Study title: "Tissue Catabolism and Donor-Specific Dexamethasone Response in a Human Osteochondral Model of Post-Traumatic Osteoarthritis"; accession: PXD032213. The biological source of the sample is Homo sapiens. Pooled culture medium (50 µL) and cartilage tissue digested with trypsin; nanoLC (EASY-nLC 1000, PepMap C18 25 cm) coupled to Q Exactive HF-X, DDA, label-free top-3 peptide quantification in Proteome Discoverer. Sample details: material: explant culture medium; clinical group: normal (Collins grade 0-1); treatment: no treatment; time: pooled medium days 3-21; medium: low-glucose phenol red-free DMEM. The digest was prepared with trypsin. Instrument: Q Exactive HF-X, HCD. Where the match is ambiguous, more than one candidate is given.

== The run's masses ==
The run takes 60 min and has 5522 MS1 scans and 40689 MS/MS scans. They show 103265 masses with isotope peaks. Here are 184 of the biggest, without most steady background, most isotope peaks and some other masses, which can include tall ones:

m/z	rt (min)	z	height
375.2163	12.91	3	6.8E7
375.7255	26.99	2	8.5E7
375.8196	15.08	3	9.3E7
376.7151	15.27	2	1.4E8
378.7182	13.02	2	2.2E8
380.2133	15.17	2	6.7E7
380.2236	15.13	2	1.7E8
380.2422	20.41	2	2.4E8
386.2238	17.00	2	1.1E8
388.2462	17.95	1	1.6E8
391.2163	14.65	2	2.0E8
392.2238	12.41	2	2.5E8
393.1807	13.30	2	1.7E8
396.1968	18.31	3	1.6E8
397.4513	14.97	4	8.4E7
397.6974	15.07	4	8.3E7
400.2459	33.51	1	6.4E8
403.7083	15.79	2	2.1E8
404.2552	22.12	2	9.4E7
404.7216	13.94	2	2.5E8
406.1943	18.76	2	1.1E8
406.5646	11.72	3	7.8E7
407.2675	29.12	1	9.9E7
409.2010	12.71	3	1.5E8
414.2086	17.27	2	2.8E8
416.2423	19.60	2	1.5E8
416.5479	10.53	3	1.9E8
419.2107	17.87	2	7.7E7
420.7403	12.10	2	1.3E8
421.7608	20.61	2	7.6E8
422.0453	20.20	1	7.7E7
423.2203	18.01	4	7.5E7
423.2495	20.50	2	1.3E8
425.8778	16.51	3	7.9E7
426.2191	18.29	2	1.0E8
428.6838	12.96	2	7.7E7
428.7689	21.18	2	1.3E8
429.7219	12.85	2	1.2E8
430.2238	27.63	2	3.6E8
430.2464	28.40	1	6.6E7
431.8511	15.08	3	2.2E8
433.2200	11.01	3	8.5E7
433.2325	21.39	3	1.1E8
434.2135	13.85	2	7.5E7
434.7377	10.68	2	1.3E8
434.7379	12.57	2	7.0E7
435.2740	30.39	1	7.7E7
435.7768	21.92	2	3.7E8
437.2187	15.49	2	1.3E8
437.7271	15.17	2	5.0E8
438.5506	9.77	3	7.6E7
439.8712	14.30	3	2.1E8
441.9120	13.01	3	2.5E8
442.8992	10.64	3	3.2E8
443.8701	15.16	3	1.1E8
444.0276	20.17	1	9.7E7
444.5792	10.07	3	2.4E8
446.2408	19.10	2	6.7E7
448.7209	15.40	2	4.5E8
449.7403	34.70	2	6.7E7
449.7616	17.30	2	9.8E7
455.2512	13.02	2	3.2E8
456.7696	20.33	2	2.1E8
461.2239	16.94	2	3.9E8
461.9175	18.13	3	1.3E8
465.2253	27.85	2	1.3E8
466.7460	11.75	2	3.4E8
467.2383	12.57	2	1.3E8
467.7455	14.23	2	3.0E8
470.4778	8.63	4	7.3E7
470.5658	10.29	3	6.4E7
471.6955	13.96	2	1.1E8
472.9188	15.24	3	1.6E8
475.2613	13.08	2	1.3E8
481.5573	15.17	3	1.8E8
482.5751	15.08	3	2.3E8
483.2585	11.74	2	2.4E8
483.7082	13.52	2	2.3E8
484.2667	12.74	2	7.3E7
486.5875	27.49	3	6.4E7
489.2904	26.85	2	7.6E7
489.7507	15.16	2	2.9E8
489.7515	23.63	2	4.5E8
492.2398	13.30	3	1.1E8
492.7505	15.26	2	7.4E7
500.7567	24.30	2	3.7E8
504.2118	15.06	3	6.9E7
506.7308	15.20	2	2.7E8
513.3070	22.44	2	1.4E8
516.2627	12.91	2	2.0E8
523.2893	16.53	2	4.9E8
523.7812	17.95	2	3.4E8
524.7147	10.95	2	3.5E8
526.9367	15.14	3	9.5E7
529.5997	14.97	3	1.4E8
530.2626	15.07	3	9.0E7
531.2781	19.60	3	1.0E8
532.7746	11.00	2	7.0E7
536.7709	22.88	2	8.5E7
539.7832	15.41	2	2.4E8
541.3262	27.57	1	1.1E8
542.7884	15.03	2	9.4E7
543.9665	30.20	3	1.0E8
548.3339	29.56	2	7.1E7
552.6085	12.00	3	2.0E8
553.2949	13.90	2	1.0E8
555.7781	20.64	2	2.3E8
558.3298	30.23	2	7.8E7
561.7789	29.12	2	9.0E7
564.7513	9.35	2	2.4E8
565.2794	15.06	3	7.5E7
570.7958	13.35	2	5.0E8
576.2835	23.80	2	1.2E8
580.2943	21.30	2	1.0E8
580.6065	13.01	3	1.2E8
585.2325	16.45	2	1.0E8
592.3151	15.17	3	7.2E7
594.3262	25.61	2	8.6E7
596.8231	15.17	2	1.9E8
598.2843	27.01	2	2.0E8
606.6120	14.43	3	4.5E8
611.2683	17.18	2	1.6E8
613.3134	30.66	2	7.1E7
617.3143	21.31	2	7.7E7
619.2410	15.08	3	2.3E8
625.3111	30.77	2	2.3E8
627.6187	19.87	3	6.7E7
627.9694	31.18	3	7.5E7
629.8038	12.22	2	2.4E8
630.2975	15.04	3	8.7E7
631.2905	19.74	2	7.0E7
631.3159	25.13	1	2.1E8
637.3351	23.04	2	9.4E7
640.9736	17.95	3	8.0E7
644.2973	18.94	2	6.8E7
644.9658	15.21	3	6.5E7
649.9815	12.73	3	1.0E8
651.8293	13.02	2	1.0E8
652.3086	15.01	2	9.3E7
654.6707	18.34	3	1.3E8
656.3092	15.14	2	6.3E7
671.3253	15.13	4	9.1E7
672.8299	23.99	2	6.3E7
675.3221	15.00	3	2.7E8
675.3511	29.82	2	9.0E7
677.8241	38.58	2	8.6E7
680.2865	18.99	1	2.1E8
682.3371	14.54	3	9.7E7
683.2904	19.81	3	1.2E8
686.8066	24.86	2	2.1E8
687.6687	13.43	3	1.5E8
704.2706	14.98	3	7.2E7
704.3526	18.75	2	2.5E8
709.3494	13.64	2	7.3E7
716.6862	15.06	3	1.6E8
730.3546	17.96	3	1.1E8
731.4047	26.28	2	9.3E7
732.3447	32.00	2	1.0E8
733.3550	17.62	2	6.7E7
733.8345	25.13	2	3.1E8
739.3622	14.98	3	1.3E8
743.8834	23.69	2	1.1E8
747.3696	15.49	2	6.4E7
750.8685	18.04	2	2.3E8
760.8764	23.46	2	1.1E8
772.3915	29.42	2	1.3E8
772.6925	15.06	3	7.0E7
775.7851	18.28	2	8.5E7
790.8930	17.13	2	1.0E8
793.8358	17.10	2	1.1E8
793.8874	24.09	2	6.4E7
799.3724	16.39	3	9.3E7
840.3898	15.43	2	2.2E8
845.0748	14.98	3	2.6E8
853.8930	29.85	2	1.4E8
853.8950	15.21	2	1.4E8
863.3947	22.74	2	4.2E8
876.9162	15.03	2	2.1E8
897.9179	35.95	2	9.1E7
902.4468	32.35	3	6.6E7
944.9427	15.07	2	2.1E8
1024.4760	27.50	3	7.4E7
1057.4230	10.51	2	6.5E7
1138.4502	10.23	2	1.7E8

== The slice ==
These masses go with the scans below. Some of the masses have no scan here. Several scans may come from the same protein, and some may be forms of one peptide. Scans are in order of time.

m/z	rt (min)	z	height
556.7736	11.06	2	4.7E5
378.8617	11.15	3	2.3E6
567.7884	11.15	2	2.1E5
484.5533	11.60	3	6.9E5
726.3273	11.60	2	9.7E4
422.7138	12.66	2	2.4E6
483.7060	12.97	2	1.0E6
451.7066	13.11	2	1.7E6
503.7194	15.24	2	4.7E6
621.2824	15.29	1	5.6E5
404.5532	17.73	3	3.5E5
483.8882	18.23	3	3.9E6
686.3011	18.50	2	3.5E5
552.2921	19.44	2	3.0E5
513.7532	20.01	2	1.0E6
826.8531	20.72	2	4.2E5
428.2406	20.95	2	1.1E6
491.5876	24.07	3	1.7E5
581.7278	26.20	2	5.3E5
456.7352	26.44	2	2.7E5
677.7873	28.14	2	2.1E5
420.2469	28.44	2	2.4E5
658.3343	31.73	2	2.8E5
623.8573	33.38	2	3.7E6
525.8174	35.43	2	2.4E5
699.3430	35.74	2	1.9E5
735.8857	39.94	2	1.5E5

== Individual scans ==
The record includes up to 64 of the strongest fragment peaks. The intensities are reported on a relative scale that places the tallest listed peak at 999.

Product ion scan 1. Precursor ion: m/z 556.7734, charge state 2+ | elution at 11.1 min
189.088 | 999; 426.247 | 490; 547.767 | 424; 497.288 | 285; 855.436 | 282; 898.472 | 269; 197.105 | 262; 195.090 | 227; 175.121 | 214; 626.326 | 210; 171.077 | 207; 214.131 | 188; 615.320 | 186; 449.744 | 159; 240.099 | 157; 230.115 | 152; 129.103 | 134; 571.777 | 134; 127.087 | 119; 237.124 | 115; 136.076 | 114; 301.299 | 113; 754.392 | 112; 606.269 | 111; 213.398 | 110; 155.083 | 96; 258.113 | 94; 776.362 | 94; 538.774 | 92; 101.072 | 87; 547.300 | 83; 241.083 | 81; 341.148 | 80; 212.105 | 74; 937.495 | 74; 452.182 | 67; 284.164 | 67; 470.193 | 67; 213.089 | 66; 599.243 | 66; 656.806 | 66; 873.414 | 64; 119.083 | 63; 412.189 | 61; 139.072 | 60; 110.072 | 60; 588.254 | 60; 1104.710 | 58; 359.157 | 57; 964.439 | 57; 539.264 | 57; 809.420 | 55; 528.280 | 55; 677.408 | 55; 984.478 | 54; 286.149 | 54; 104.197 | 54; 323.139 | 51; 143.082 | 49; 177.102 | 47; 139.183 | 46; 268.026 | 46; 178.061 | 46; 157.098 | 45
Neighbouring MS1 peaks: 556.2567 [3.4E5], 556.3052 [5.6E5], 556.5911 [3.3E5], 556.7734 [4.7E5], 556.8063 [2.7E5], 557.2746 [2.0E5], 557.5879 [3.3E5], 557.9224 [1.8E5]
Fragment ions: a1 101.072, y1 175.121, a2 230.115, b2-H2O 240.099, b2-NH3 241.083, b2 258.113, b3-H2O 341.148, b3 359.157, y4 426.247, b4-NH3 470.193, y5 497.288, precursor-H2O++ 547.767, y6 626.326, y7 754.392, y8 855.436, y9 984.478
Best hit: QETQEAPGPR, confident, 99%
From: Cell growth regulator with EF hand domain protein 1 (CGREF1, Q99674)

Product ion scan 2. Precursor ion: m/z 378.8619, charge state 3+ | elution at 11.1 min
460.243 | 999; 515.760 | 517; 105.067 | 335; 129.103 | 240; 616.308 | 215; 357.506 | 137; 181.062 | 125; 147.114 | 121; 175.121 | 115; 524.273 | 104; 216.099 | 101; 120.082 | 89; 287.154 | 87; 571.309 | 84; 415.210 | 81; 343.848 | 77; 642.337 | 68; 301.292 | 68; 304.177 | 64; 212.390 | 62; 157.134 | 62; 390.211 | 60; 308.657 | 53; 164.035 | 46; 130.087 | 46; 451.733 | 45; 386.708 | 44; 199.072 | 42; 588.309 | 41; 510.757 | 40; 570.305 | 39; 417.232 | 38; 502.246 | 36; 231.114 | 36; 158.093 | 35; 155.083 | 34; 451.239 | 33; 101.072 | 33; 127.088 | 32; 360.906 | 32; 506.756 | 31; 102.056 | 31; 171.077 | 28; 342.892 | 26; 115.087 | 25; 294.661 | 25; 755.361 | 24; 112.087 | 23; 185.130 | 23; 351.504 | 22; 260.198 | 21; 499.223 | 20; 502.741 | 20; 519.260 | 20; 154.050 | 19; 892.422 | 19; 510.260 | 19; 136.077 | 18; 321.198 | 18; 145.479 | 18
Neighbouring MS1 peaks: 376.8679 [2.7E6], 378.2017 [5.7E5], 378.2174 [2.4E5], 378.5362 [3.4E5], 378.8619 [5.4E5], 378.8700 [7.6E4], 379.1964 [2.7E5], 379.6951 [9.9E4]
Fragment ions: Q immonium 101.072, E immonium 102.056, R-NH3 immonium 112.087, F immonium 120.082, y1-NH3 158.093, y1 175.121, b2-NH3 199.072, b2 216.099, internal FR 304.177, y5++ 308.657, y6++ 386.708, y3 390.211, y7-H2O++ 451.239, y7-NH3++ 451.733, y7++ 460.243, b4-NH3 502.246, y8-NH3++ 515.760, y8++ 524.273
Best hit: SQFRPENTR, confident, 99%
From: Neuroserpin (SERPINI1, Q99574)

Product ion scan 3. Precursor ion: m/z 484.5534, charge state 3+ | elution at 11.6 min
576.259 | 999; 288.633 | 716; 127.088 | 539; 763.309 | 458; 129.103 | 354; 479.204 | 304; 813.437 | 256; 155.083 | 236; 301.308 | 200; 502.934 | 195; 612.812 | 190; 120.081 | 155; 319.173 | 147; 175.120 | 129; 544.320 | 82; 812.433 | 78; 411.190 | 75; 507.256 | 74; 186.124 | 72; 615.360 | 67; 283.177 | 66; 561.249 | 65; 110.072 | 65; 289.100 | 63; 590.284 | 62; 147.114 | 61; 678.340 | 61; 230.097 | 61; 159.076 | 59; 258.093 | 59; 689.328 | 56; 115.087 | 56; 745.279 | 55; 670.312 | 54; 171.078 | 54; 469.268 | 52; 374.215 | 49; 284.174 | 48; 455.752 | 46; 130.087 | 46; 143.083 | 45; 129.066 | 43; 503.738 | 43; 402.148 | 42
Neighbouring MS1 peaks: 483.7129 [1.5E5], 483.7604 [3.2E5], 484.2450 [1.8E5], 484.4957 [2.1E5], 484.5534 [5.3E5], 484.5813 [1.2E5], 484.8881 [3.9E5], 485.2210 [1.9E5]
Fragment ions: y1 175.120, internal PC(cam)-CO 230.097, internal PC(cam) 258.093, y5++ 288.633, internal C(cam)Q 289.100, y3 319.173, internal PC(cam)SG 402.148, y4 479.204, b5 561.249, y5 576.259, b7 763.309
Best hit: KC(cam)QGSSDLPC(cam)SGR, confident, 99%
From: Integrin beta-like protein 1 (ITGBL1, O95965)

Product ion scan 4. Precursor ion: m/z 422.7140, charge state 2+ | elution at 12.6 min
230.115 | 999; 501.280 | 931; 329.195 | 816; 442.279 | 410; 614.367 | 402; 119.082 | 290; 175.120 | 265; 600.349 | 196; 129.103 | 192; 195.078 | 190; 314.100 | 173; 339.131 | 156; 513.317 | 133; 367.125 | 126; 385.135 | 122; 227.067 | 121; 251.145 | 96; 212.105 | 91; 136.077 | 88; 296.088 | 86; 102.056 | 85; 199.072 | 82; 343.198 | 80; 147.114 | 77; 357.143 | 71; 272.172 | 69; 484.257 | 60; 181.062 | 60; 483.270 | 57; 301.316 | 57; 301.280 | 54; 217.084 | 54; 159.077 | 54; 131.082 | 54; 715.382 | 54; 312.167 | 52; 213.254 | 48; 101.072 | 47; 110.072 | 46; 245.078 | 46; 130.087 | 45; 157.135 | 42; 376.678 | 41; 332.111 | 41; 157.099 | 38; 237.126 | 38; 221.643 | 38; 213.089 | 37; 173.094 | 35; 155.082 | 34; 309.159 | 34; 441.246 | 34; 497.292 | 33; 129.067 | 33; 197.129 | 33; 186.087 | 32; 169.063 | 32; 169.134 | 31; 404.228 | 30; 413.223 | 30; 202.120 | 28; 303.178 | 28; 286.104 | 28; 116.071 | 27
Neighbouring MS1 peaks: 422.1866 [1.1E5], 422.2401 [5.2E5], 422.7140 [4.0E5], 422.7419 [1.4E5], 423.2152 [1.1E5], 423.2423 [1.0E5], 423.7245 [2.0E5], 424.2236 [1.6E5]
Fragment ions: a1 102.056, y1 175.120, a2 217.084, y4++ 221.643, b2-H2O 227.067, b2 245.078, y2 272.172, y3-NH3 312.167, b3-H2O 314.100, y3 329.195, b3 332.111, b4-H2O 385.135, y4 442.279, y5 513.317, y6 600.349, y7 715.382
Best hit: EDSAIGPR, confident, 99%
From: Augurin (ECRG4, Q9H1Z8)

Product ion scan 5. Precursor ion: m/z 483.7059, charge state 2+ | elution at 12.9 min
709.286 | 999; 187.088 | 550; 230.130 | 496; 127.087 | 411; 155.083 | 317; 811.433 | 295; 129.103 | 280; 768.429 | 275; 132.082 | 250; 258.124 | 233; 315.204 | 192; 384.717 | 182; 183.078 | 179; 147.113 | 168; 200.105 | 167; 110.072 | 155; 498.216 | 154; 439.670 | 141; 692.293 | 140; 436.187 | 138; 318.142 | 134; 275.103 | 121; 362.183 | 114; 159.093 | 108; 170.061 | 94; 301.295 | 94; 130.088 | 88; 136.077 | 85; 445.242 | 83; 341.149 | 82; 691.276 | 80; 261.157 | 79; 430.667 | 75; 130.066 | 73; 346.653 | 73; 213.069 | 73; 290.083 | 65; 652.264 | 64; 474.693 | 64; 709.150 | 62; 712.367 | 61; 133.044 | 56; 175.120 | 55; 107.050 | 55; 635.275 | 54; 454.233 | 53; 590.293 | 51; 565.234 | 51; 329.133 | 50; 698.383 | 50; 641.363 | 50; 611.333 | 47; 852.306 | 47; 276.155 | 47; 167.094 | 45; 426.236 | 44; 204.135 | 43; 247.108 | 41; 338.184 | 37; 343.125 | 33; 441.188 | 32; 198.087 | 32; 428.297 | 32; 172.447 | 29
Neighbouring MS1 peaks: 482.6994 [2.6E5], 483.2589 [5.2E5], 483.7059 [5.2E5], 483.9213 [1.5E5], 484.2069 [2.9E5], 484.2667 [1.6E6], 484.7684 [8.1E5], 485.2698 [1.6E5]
Fragment ions: y1-H2O 129.103, y1-NH3 130.088, C(cam) immonium 133.044, y1 147.113, W immonium 159.093, a2 230.130, b2 258.124, y2 276.155, y3 436.187, y7-NH3++ 439.670, y4 565.234, y5 652.264, y6-H2O 691.276, y6 709.286
Best hit: AWGSEC(cam)EK, confident, 99%
From: Latent-transforming growth factor beta-binding protein 2 (LTBP2, Q14767)

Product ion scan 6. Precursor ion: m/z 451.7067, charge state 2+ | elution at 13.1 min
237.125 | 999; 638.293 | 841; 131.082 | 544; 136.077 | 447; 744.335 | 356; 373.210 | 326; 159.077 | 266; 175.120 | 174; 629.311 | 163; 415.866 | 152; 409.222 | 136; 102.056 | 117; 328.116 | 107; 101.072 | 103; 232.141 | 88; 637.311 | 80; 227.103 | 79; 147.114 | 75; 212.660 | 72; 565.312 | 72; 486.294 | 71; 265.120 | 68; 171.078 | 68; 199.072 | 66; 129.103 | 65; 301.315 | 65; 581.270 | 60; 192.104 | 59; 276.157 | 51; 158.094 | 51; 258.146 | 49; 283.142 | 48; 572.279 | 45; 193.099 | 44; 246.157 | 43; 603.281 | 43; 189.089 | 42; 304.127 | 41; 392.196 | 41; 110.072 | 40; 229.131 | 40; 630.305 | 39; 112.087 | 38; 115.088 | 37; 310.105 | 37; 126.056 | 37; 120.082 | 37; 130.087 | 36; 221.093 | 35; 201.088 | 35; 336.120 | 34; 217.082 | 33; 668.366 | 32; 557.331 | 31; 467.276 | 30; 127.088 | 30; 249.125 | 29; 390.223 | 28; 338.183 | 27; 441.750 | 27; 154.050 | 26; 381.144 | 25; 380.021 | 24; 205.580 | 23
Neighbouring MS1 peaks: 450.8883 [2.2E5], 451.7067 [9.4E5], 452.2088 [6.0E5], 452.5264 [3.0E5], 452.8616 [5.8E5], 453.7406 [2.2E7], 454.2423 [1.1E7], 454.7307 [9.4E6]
Fragment ions: R-NH3 immonium 112.087, a2 131.082, Y immonium 136.077, y1-NH3 158.094, b2 159.077, y1 175.120, y2-NH3 229.131, y2 246.157, internal DGY 336.120, y3-NH3 392.196, y3 409.222, y5 629.311, y6 744.335
Best hit: SADGYYAR, confident, 99%
From: Procollagen-lysine,2-oxoglutarate 5-dioxygenase 1 (PLOD1, Q02809)

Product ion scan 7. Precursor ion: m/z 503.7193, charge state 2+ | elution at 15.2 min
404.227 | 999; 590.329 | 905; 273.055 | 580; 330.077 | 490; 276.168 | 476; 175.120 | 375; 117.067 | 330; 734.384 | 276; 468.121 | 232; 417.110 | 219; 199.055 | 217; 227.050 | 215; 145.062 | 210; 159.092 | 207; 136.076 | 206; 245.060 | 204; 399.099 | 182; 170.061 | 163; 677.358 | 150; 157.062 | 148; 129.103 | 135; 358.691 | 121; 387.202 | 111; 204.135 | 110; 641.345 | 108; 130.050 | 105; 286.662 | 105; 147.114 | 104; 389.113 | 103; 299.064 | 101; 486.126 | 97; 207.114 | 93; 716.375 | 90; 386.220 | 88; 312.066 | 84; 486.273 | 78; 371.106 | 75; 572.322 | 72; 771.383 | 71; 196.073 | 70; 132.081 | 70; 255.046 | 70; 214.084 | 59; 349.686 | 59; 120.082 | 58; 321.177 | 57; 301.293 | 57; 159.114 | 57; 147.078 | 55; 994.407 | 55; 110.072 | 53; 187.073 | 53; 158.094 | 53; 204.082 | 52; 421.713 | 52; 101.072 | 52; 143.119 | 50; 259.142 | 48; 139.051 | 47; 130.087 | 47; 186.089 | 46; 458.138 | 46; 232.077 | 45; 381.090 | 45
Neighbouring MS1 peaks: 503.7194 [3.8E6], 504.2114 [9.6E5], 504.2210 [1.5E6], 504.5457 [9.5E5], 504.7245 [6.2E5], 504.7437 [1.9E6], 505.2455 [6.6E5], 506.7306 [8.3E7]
Fragment ions: Q immonium 101.072, internal GS-CO 117.067, internal GS 145.062, y1-NH3 158.094, y1 175.120, internal EG 187.073, a2 245.060, b2-H2O 255.046, y2-NH3 259.142, b2 273.055, y2 276.168, y5-H2O++ 286.662, b3-H2O 312.066, b3 330.077, y7-H2O++ 358.691, y3-H2O 386.220, y3-NH3 387.202, a4 389.113, b4-H2O 399.099, y3 404.227, b4 417.110, y4-NH3 486.273, y5-H2O 572.322, y5 590.329, y6 677.358, y7-H2O 716.375, y7 734.384
Best hit: C(pyrocam)EGSSVQTR, leaning, 75%; alternatively another sequence or form, doubtful, 25%
From: Thrombospondin-1 (THBS1, P07996), if the peptide is right

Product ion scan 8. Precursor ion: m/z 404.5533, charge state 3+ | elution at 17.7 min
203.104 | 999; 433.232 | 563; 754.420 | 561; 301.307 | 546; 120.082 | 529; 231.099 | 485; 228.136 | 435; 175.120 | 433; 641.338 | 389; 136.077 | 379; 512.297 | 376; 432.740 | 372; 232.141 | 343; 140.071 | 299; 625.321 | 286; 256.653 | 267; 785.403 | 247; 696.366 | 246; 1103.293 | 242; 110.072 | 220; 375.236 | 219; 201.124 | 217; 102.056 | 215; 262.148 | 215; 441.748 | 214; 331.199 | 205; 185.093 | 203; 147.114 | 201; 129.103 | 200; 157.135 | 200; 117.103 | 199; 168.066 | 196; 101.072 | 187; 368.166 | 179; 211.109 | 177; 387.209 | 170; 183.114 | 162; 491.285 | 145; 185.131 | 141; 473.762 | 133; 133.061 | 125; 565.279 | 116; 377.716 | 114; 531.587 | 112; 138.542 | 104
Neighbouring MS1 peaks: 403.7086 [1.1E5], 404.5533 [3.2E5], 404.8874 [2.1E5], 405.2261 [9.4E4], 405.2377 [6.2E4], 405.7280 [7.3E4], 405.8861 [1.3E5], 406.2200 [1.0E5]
Fragment ions: Q immonium 101.072, E immonium 102.056, H immonium 110.072, y1 175.120, internal LS-H2O 183.114, internal LS 201.124, a2 203.104, internal VQ 228.136, b2 231.099, y4++ 256.653, y2 262.148, y3 375.236, y6++ 377.716, y7-H2O++ 432.740, y7-NH3++ 433.232, y7++ 441.748, y8++ 491.285, y4 512.297, y5 641.338, y6 754.420
Best hit: TEVQLEHLSR, confident, 99%
From: Cell growth regulator with EF hand domain protein 1 (CGREF1, Q99674)

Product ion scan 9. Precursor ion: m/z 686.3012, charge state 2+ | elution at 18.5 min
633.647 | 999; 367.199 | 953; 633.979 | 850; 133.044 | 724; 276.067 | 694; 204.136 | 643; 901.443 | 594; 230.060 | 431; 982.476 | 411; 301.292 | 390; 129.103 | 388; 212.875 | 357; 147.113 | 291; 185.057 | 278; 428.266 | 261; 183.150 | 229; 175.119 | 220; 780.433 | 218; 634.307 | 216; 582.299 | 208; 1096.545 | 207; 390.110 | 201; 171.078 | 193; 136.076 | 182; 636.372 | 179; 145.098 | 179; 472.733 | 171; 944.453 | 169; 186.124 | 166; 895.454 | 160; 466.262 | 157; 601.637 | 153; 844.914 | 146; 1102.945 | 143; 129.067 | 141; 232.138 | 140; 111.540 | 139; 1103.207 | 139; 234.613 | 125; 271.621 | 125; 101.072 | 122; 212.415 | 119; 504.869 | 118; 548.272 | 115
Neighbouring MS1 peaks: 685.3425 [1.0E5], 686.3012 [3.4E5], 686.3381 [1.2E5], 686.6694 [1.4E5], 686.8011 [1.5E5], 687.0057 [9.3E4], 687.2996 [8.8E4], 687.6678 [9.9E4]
Fragment ions: y1-H2O 129.103, a1 133.044, Y immonium 136.076, y1 147.113, y2-H2O 186.124, y2 204.136, b2 276.067, y3 367.199, b3 390.110, y4 466.262, y6 636.372, y8 780.433, y9 895.454, y10 982.476, y11 1096.545
Best hit: C(cam)DNSDGSGLVYGK, confident, 99%
From: Integrin beta-like protein 1 (ITGBL1, O95965)

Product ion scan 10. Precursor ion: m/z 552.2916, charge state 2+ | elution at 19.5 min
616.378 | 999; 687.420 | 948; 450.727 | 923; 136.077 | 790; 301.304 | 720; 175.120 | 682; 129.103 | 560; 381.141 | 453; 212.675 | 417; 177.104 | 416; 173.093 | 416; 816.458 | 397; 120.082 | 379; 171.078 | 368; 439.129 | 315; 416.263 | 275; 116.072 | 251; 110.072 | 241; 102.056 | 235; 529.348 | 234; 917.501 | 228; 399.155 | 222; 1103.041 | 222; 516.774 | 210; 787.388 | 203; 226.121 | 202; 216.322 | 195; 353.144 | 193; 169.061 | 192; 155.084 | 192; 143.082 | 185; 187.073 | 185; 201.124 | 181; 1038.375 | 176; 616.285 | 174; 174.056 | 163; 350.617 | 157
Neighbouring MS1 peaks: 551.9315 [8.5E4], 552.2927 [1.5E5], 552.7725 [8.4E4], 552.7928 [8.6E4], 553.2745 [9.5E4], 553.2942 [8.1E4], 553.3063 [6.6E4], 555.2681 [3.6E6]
Fragment ions: a1 102.056, b2-H2O 169.061, y1 175.120, b2 187.073, b4-H2O 399.155, y3 416.263, y4 529.348, y5 616.378, y6 687.420, y7 816.458, y8 917.501
Best hit: EGTEASLQIR, confident, 99%
From: Insulin-like growth factor 1 (IGF1, P05019)

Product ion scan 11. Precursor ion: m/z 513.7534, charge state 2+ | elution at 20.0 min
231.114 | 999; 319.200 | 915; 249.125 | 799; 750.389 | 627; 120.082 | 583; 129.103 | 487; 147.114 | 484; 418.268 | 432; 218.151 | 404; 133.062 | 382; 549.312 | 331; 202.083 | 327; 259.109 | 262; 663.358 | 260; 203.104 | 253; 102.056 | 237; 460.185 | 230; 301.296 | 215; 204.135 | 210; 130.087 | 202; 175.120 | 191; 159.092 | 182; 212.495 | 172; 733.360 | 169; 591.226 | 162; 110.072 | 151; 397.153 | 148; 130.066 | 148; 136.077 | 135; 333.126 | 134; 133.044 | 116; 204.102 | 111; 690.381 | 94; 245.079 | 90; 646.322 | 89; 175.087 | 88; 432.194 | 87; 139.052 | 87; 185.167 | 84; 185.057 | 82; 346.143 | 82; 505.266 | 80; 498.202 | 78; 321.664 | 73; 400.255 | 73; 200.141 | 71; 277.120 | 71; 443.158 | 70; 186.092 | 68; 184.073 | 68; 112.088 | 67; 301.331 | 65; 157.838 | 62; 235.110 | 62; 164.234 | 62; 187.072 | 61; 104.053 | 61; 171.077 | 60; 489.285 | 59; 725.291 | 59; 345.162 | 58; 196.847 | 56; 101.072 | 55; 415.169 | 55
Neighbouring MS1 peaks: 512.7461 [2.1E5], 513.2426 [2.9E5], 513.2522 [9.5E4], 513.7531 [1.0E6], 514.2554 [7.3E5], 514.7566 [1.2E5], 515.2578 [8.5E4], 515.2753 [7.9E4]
Fragment ions: a1 102.056, M immonium 104.053, F immonium 120.082, y1-H2O 129.103, y1-NH3 130.087, y1 147.114, internal SN-H2O 184.073, y2-H2O 200.141, internal SN 202.083, y2 218.151, internal FS 235.110, a2 249.125, b2-H2O 259.109, b2 277.120, y3 319.200, internal SNM 333.126, internal NMV 345.162, b3-H2O 346.143, y4-H2O 400.255, y4 418.268, internal SNMV 432.194, b4-H2O 460.185, y5 549.312, b5-H2O 591.226, y6-NH3 646.322, y6 663.358, y7-NH3 733.360, y7 750.389
Best hit: EFSNMVTAK, confident, 99%
From: Neuroserpin (SERPINI1, Q99574)

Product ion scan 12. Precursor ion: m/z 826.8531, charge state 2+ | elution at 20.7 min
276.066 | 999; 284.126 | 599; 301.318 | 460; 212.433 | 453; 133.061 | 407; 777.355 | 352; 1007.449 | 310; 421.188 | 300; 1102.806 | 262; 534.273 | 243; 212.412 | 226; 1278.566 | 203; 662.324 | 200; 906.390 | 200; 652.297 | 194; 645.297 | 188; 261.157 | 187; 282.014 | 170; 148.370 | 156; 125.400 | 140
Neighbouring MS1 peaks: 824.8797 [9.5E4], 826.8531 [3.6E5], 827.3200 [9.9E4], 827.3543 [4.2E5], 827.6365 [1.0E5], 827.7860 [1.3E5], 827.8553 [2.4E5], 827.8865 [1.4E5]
Fragment ions: y2 261.157, b2 276.066, y3 421.188, y4 534.273, y5-NH3 645.297, y5 662.324, y6 777.355, y7 906.390, y8 1007.449, y11 1278.566
Best hit: DC(cam)VGDVTEN(deam)QIC(cam)NK, fairly confident, 90%; alternatively DC(cam)VGDVTENQ(deam)IC(cam)NK, doubtful, 5%
The doubt is over which residue is modified.
From: Thrombospondin-1 (THBS1, P07996)

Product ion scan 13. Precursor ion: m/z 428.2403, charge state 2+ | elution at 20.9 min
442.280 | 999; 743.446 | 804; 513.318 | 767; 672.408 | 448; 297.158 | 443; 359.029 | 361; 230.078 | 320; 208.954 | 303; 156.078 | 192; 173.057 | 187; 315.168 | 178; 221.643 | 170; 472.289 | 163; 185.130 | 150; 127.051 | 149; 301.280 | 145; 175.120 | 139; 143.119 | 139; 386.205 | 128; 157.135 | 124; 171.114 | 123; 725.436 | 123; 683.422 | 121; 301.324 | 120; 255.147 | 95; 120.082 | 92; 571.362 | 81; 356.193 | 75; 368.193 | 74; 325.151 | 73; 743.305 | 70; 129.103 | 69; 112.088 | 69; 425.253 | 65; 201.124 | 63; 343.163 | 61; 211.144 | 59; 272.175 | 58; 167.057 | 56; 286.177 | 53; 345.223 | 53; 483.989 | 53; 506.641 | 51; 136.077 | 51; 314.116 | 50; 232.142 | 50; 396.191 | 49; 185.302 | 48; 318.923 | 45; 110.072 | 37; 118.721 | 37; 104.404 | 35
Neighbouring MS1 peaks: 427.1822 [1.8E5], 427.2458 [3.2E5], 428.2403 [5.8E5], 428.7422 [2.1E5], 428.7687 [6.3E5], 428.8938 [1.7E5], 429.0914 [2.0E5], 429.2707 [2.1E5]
Fragment ions: R-NH3 immonium 112.088, b2 173.057, y1 175.120, y4++ 221.643, b3 230.078, y2 232.142, a4 315.168, b4-H2O 325.151, b4 343.163, y3 345.223, b5-H2O 396.191, y4-NH3 425.253, y4 442.280, y5 513.318, y7 683.422
Best hit: GDGLAPLGR, confident, 99%
From: Cathepsin Z (CTSZ, Q9UBR2)

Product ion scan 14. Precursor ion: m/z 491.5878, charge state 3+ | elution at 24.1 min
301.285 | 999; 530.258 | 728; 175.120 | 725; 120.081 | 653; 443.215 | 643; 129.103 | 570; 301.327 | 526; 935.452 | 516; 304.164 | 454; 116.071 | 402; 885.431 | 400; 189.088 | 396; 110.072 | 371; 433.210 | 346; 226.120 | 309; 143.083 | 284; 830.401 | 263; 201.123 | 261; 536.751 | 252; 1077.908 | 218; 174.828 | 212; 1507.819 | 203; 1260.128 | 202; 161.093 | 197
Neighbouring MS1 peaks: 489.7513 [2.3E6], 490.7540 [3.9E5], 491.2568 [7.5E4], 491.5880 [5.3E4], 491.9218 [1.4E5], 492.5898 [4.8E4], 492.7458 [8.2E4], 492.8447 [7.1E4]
Fragment ions: H immonium 110.072, a2 161.093, y1 175.120, b2 189.088, internal TV 201.123, y2 304.164, y3 433.210, y4 530.258, y8++ 536.751, b7 830.401, y7 935.452
Best hit: STVIHYEIPEER, confident, 99%
From: Protocadherin gamma-C3 (PCDHGC3, Q9UN70)

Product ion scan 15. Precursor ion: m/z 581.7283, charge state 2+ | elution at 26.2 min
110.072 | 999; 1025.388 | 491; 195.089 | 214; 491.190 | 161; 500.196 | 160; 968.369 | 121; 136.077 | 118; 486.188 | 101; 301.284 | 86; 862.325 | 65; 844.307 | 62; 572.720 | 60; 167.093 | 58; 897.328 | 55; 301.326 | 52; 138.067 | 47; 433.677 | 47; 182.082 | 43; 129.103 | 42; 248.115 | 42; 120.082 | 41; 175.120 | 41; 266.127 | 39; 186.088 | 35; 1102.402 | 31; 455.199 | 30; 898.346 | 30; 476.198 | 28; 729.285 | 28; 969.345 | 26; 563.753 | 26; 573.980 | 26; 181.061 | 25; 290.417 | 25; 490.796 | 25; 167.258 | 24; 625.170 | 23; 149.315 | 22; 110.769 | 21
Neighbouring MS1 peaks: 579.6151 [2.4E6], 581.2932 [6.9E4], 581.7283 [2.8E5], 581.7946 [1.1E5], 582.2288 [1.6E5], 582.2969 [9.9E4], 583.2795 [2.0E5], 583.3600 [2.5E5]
Fragment ions: H immonium 110.072, Y immonium 136.077, a2 167.093, y1 182.082, b2 195.089, b3-H2O 248.115, b3 266.127, b8++ 433.677, b9++ 491.190, precursor-H2O++ 572.720, y7 897.328, y8 968.369, y9 1025.388
Best hit: HGASVNYDDY + a sodium ion in place of a proton (+21.982 Da) (site open), fairly confident, 90%
From: Augurin (ECRG4, Q9H1Z8)

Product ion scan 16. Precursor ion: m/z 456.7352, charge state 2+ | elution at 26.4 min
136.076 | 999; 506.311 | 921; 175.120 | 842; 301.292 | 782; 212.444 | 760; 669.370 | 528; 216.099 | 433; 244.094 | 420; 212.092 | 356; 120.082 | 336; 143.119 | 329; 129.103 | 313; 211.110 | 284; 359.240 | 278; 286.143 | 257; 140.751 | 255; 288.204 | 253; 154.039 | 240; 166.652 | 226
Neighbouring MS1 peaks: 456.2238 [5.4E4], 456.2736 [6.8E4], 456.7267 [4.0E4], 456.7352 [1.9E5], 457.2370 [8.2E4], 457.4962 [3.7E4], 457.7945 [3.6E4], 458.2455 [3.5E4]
Fragment ions: F immonium 120.082, Y immonium 136.076, y1 175.120, a2 216.099, b2 244.094, y2 288.204, y3 359.240, y4 506.311, y5 669.370
Best hit: NEYFALR, confident, 99%
From: Protocadherin gamma-C3 (PCDHGC3, Q9UN70)

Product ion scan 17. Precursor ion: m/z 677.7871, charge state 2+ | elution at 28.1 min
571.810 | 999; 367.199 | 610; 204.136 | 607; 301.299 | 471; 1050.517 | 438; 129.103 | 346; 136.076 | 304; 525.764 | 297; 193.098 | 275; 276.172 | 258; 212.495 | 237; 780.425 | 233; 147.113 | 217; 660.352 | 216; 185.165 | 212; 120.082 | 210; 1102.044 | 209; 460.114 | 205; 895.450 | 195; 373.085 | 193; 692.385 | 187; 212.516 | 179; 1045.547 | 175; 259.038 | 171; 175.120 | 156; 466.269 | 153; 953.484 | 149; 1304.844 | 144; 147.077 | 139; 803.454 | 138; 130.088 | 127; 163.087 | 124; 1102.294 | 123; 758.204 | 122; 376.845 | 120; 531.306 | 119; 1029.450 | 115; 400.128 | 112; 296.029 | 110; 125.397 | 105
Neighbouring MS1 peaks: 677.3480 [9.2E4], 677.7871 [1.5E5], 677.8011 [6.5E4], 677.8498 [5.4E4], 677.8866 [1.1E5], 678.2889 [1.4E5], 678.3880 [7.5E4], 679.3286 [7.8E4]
Against scan 9, this peptide measures about 17.03 Da lighter. Shared peaks include scan 9's y1, y2, y3, y4, y8 and y9. Moved by the same mass: scan 9's b2 to 259.038, b3 to 373.085.
Fragment ions: y1-H2O 129.103, y1-NH3 130.088, Y immonium 136.076, y1 147.113, y2 204.136, b2 259.038, y3 367.199, b3 373.085, b4 460.114, y4 466.269, b8-H2O 758.204, y8 780.425, y9 895.450
Best hit: C(pyrocam)DNSDGSGLVYGK, leaning, 75%; alternatively another sequence or form, doubtful, 25%
From: Integrin beta-like protein 1 (ITGBL1, O95965), if the peptide is right

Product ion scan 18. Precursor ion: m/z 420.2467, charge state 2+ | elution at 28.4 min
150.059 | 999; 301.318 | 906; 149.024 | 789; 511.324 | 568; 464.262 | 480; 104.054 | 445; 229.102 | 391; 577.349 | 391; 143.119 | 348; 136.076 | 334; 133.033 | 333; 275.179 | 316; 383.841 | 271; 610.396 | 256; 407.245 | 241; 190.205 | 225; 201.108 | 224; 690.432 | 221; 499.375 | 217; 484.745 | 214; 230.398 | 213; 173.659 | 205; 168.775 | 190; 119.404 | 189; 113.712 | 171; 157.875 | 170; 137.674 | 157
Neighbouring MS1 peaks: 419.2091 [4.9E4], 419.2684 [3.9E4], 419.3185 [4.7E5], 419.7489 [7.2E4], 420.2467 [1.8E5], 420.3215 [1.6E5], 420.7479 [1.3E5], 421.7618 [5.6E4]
Fragment ions: M immonium 104.054, a2 143.119, y1 150.059, b4 407.245, b5 464.262, b6 577.349, b7 690.432
Best hit: AVVHGILM, fairly confident, 95%
From: NPC intracellular cholesterol transporter 2 (NPC2, P61916)

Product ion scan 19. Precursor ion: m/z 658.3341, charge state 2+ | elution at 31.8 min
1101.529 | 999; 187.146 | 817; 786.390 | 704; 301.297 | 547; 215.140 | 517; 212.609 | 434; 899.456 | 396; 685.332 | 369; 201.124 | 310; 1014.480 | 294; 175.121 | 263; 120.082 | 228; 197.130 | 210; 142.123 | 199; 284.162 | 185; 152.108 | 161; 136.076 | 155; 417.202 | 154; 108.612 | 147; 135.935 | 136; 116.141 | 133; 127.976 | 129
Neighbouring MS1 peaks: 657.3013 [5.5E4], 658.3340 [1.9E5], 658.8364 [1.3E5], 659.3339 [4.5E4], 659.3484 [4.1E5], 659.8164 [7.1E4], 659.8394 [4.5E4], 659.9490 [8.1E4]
Fragment ions: F immonium 120.082, Y immonium 136.076, y1 175.121, a2 187.146, b2-H2O 197.130, b2 215.140, b3-H2O 284.162, b4 417.202, y5 685.332, y6 786.390, y7 899.456, y8 1014.480, y9 1101.529
Best hit: LTSDLTFAYER, confident, 99%
From: Beta-hexosaminidase subunit alpha (HEXA, P06865)

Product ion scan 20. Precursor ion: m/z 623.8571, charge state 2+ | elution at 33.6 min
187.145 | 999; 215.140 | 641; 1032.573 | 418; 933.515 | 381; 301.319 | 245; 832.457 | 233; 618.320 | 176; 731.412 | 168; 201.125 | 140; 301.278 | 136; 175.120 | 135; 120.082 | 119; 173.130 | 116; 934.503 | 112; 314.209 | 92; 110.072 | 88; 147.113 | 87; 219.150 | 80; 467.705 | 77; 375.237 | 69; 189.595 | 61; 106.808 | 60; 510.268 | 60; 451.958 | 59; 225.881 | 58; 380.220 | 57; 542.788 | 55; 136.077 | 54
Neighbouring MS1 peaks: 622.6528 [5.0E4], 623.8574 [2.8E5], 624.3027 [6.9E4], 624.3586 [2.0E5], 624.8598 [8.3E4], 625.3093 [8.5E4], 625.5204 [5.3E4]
Fragment ions: internal VT-CO 173.130, y1 175.120, a2 187.145, internal VT 201.125, b2 215.140, b3 314.209, y3 375.237, y5 618.320, y6 731.412, y7 832.457, y9 1032.573
Best hit: TIVTTLQDSIR, confident, 99%
From: Thrombospondin-1 (THBS1, P07996)

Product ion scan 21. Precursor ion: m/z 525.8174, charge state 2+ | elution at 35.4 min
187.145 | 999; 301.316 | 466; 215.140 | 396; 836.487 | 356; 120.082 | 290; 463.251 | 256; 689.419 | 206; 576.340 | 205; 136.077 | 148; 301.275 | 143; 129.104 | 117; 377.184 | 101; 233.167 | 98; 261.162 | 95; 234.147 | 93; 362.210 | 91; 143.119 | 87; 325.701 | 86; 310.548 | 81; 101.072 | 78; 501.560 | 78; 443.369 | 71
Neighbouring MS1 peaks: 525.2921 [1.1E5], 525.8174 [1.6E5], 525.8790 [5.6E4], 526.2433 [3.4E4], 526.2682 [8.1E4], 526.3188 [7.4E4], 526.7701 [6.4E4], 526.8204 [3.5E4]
Fragment ions: F immonium 120.082, y1-H2O 129.104, a2 187.145, b2 215.140, internal LF-CO 233.167, y2 234.147, internal LF 261.162, b3 362.210, y5 463.251, y6 576.340, y7 689.419, y8 836.487
Best hit: TLFLLGTASK, confident, 99%
From: UDP-GlcNAc:betaGal beta-1,3-N-acetylglucosaminyltransferase 7 (B3GNT7, Q8NFL0)

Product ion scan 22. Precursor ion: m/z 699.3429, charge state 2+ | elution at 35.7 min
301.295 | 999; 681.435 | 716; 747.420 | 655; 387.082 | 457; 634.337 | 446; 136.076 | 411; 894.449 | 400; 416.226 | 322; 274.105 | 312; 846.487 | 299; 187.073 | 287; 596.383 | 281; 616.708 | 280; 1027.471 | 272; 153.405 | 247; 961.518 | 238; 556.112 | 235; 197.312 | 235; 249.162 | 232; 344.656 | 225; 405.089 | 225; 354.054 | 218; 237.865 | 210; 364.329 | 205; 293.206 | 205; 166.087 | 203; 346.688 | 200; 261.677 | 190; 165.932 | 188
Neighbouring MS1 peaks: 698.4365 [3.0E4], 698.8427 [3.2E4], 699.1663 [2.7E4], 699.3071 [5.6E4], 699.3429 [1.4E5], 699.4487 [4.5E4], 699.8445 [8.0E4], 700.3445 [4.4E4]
Fragment ions: Y immonium 136.076, b2 187.073, b3 274.105, y4 416.226, y6 634.337, y7 747.420, y8 846.487, y9 961.518
Best hit: ADSYDVLFASGPR, confident, 99%
From: Procollagen-lysine,2-oxoglutarate 5-dioxygenase 1 (PLOD1, Q02809)

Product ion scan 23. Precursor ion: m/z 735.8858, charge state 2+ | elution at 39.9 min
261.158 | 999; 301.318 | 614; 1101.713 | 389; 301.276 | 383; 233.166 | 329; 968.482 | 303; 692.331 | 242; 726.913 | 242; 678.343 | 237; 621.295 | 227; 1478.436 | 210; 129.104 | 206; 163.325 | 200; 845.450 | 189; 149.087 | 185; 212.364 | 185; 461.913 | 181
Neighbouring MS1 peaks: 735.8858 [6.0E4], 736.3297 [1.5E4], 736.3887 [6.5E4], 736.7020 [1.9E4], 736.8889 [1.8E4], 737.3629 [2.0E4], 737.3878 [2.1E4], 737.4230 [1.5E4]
Fragment ions: y1-H2O 129.104, a2 233.166, b2 261.158, y5 621.295, y6 692.331, y8 968.482
Best hit: FLLEYIAPM(ox)TEK, doubtful, 25%; alternatively FLLEYIAP(ox)MTEK, doubtful, 10%; alternatively another sequence or form, leaning, 65%
The doubt is over which residue is modified.
From: Procollagen-lysine,2-oxoglutarate 5-dioxygenase 1 (PLOD1, Q02809), if the peptide is right

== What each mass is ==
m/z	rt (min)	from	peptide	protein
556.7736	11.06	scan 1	QETQEAPGPR	CGREF1
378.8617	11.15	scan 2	SQFRPENTR	SERPINI1
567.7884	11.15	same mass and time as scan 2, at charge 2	SQFRPENTR	SERPINI1
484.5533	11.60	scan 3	KC(cam)QGSSDLPC(cam)SGR	ITGBL1
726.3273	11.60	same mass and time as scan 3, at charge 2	KC(cam)QGSSDLPC(cam)SGR	ITGBL1
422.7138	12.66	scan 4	EDSAIGPR	ECRG4
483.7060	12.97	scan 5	AWGSEC(cam)EK	LTBP2
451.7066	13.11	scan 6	SADGYYAR	PLOD1
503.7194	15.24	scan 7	C(pyrocam)EGSSVQTR (uncertain)	THBS1, if the peptide is right
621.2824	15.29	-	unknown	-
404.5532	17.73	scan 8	TEVQLEHLSR	CGREF1
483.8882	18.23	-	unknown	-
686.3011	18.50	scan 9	C(cam)DNSDGSGLVYGK	ITGBL1
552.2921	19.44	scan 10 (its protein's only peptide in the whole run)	EGTEASLQIR	IGF1 (rests on one peptide)
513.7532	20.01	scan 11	EFSNMVTAK	SERPINI1
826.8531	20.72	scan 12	DC(cam)VGDVTEN(deam)QIC(cam)NK (site uncertain)	THBS1
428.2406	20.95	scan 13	GDGLAPLGR	CTSZ
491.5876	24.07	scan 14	STVIHYEIPEER	PCDHGC3
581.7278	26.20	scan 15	HGASVNYDDY with a sodium ion in place of a proton (+21.982 Da); the site is not settled	ECRG4
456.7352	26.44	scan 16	NEYFALR	PCDHGC3
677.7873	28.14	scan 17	C(pyrocam)DNSDGSGLVYGK (uncertain)	ITGBL1, if the peptide is right
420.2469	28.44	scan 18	AVVHGILM	NPC2
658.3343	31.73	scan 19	LTSDLTFAYER	HEXA
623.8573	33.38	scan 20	TIVTTLQDSIR	THBS1
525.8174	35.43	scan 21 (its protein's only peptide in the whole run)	TLFLLGTASK	B3GNT7 (rests on one peptide)
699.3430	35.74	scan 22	ADSYDVLFASGPR	PLOD1
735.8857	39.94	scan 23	FLLEYIAPM(ox)TEK (only a guess)	PLOD1, if the peptide is right

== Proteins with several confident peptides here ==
- Scans 1 and 8: 2 peptides of Cell growth regulator with EF hand domain protein 1 (CGREF1, Q99674). These scans cover residues 61-70 and 179-188 of its 318 residues.
- Scans 2 and 11: 2 peptides of Neuroserpin (SERPINI1, Q99574). These scans cover residues 92-100 and 192-200 of its 410 residues.
- Scans 3 and 9: 2 peptides of Integrin beta-like protein 1 (ITGBL1, O95965). These scans cover residues 164-176 and 326-338 of its 494 residues. Scan 17 may belong here too.
- Scans 4 and 15: 2 peptides of Augurin (ECRG4, Q9H1Z8). These scans cover residues 125-132 and 139-148 of its 148 residues.
- Scans 6 and 22: 2 peptides of Procollagen-lysine,2-oxoglutarate 5-dioxygenase 1 (PLOD1, Q02809). These scans cover residues 99-111 and 423-430 of its 727 residues. Scan 23 may belong here too.
- Scans 12 and 20: 2 peptides of Thrombospondin-1 (THBS1, P07996). These scans cover residues 289-299 and 530-543 of its 1170 residues. Scan 7 may belong here too.
- Scans 14 and 16: 2 peptides of Protocadherin gamma-C3 (PCDHGC3, Q9UN70). These scans cover residues 30-41 and 177-183 of its 934 residues.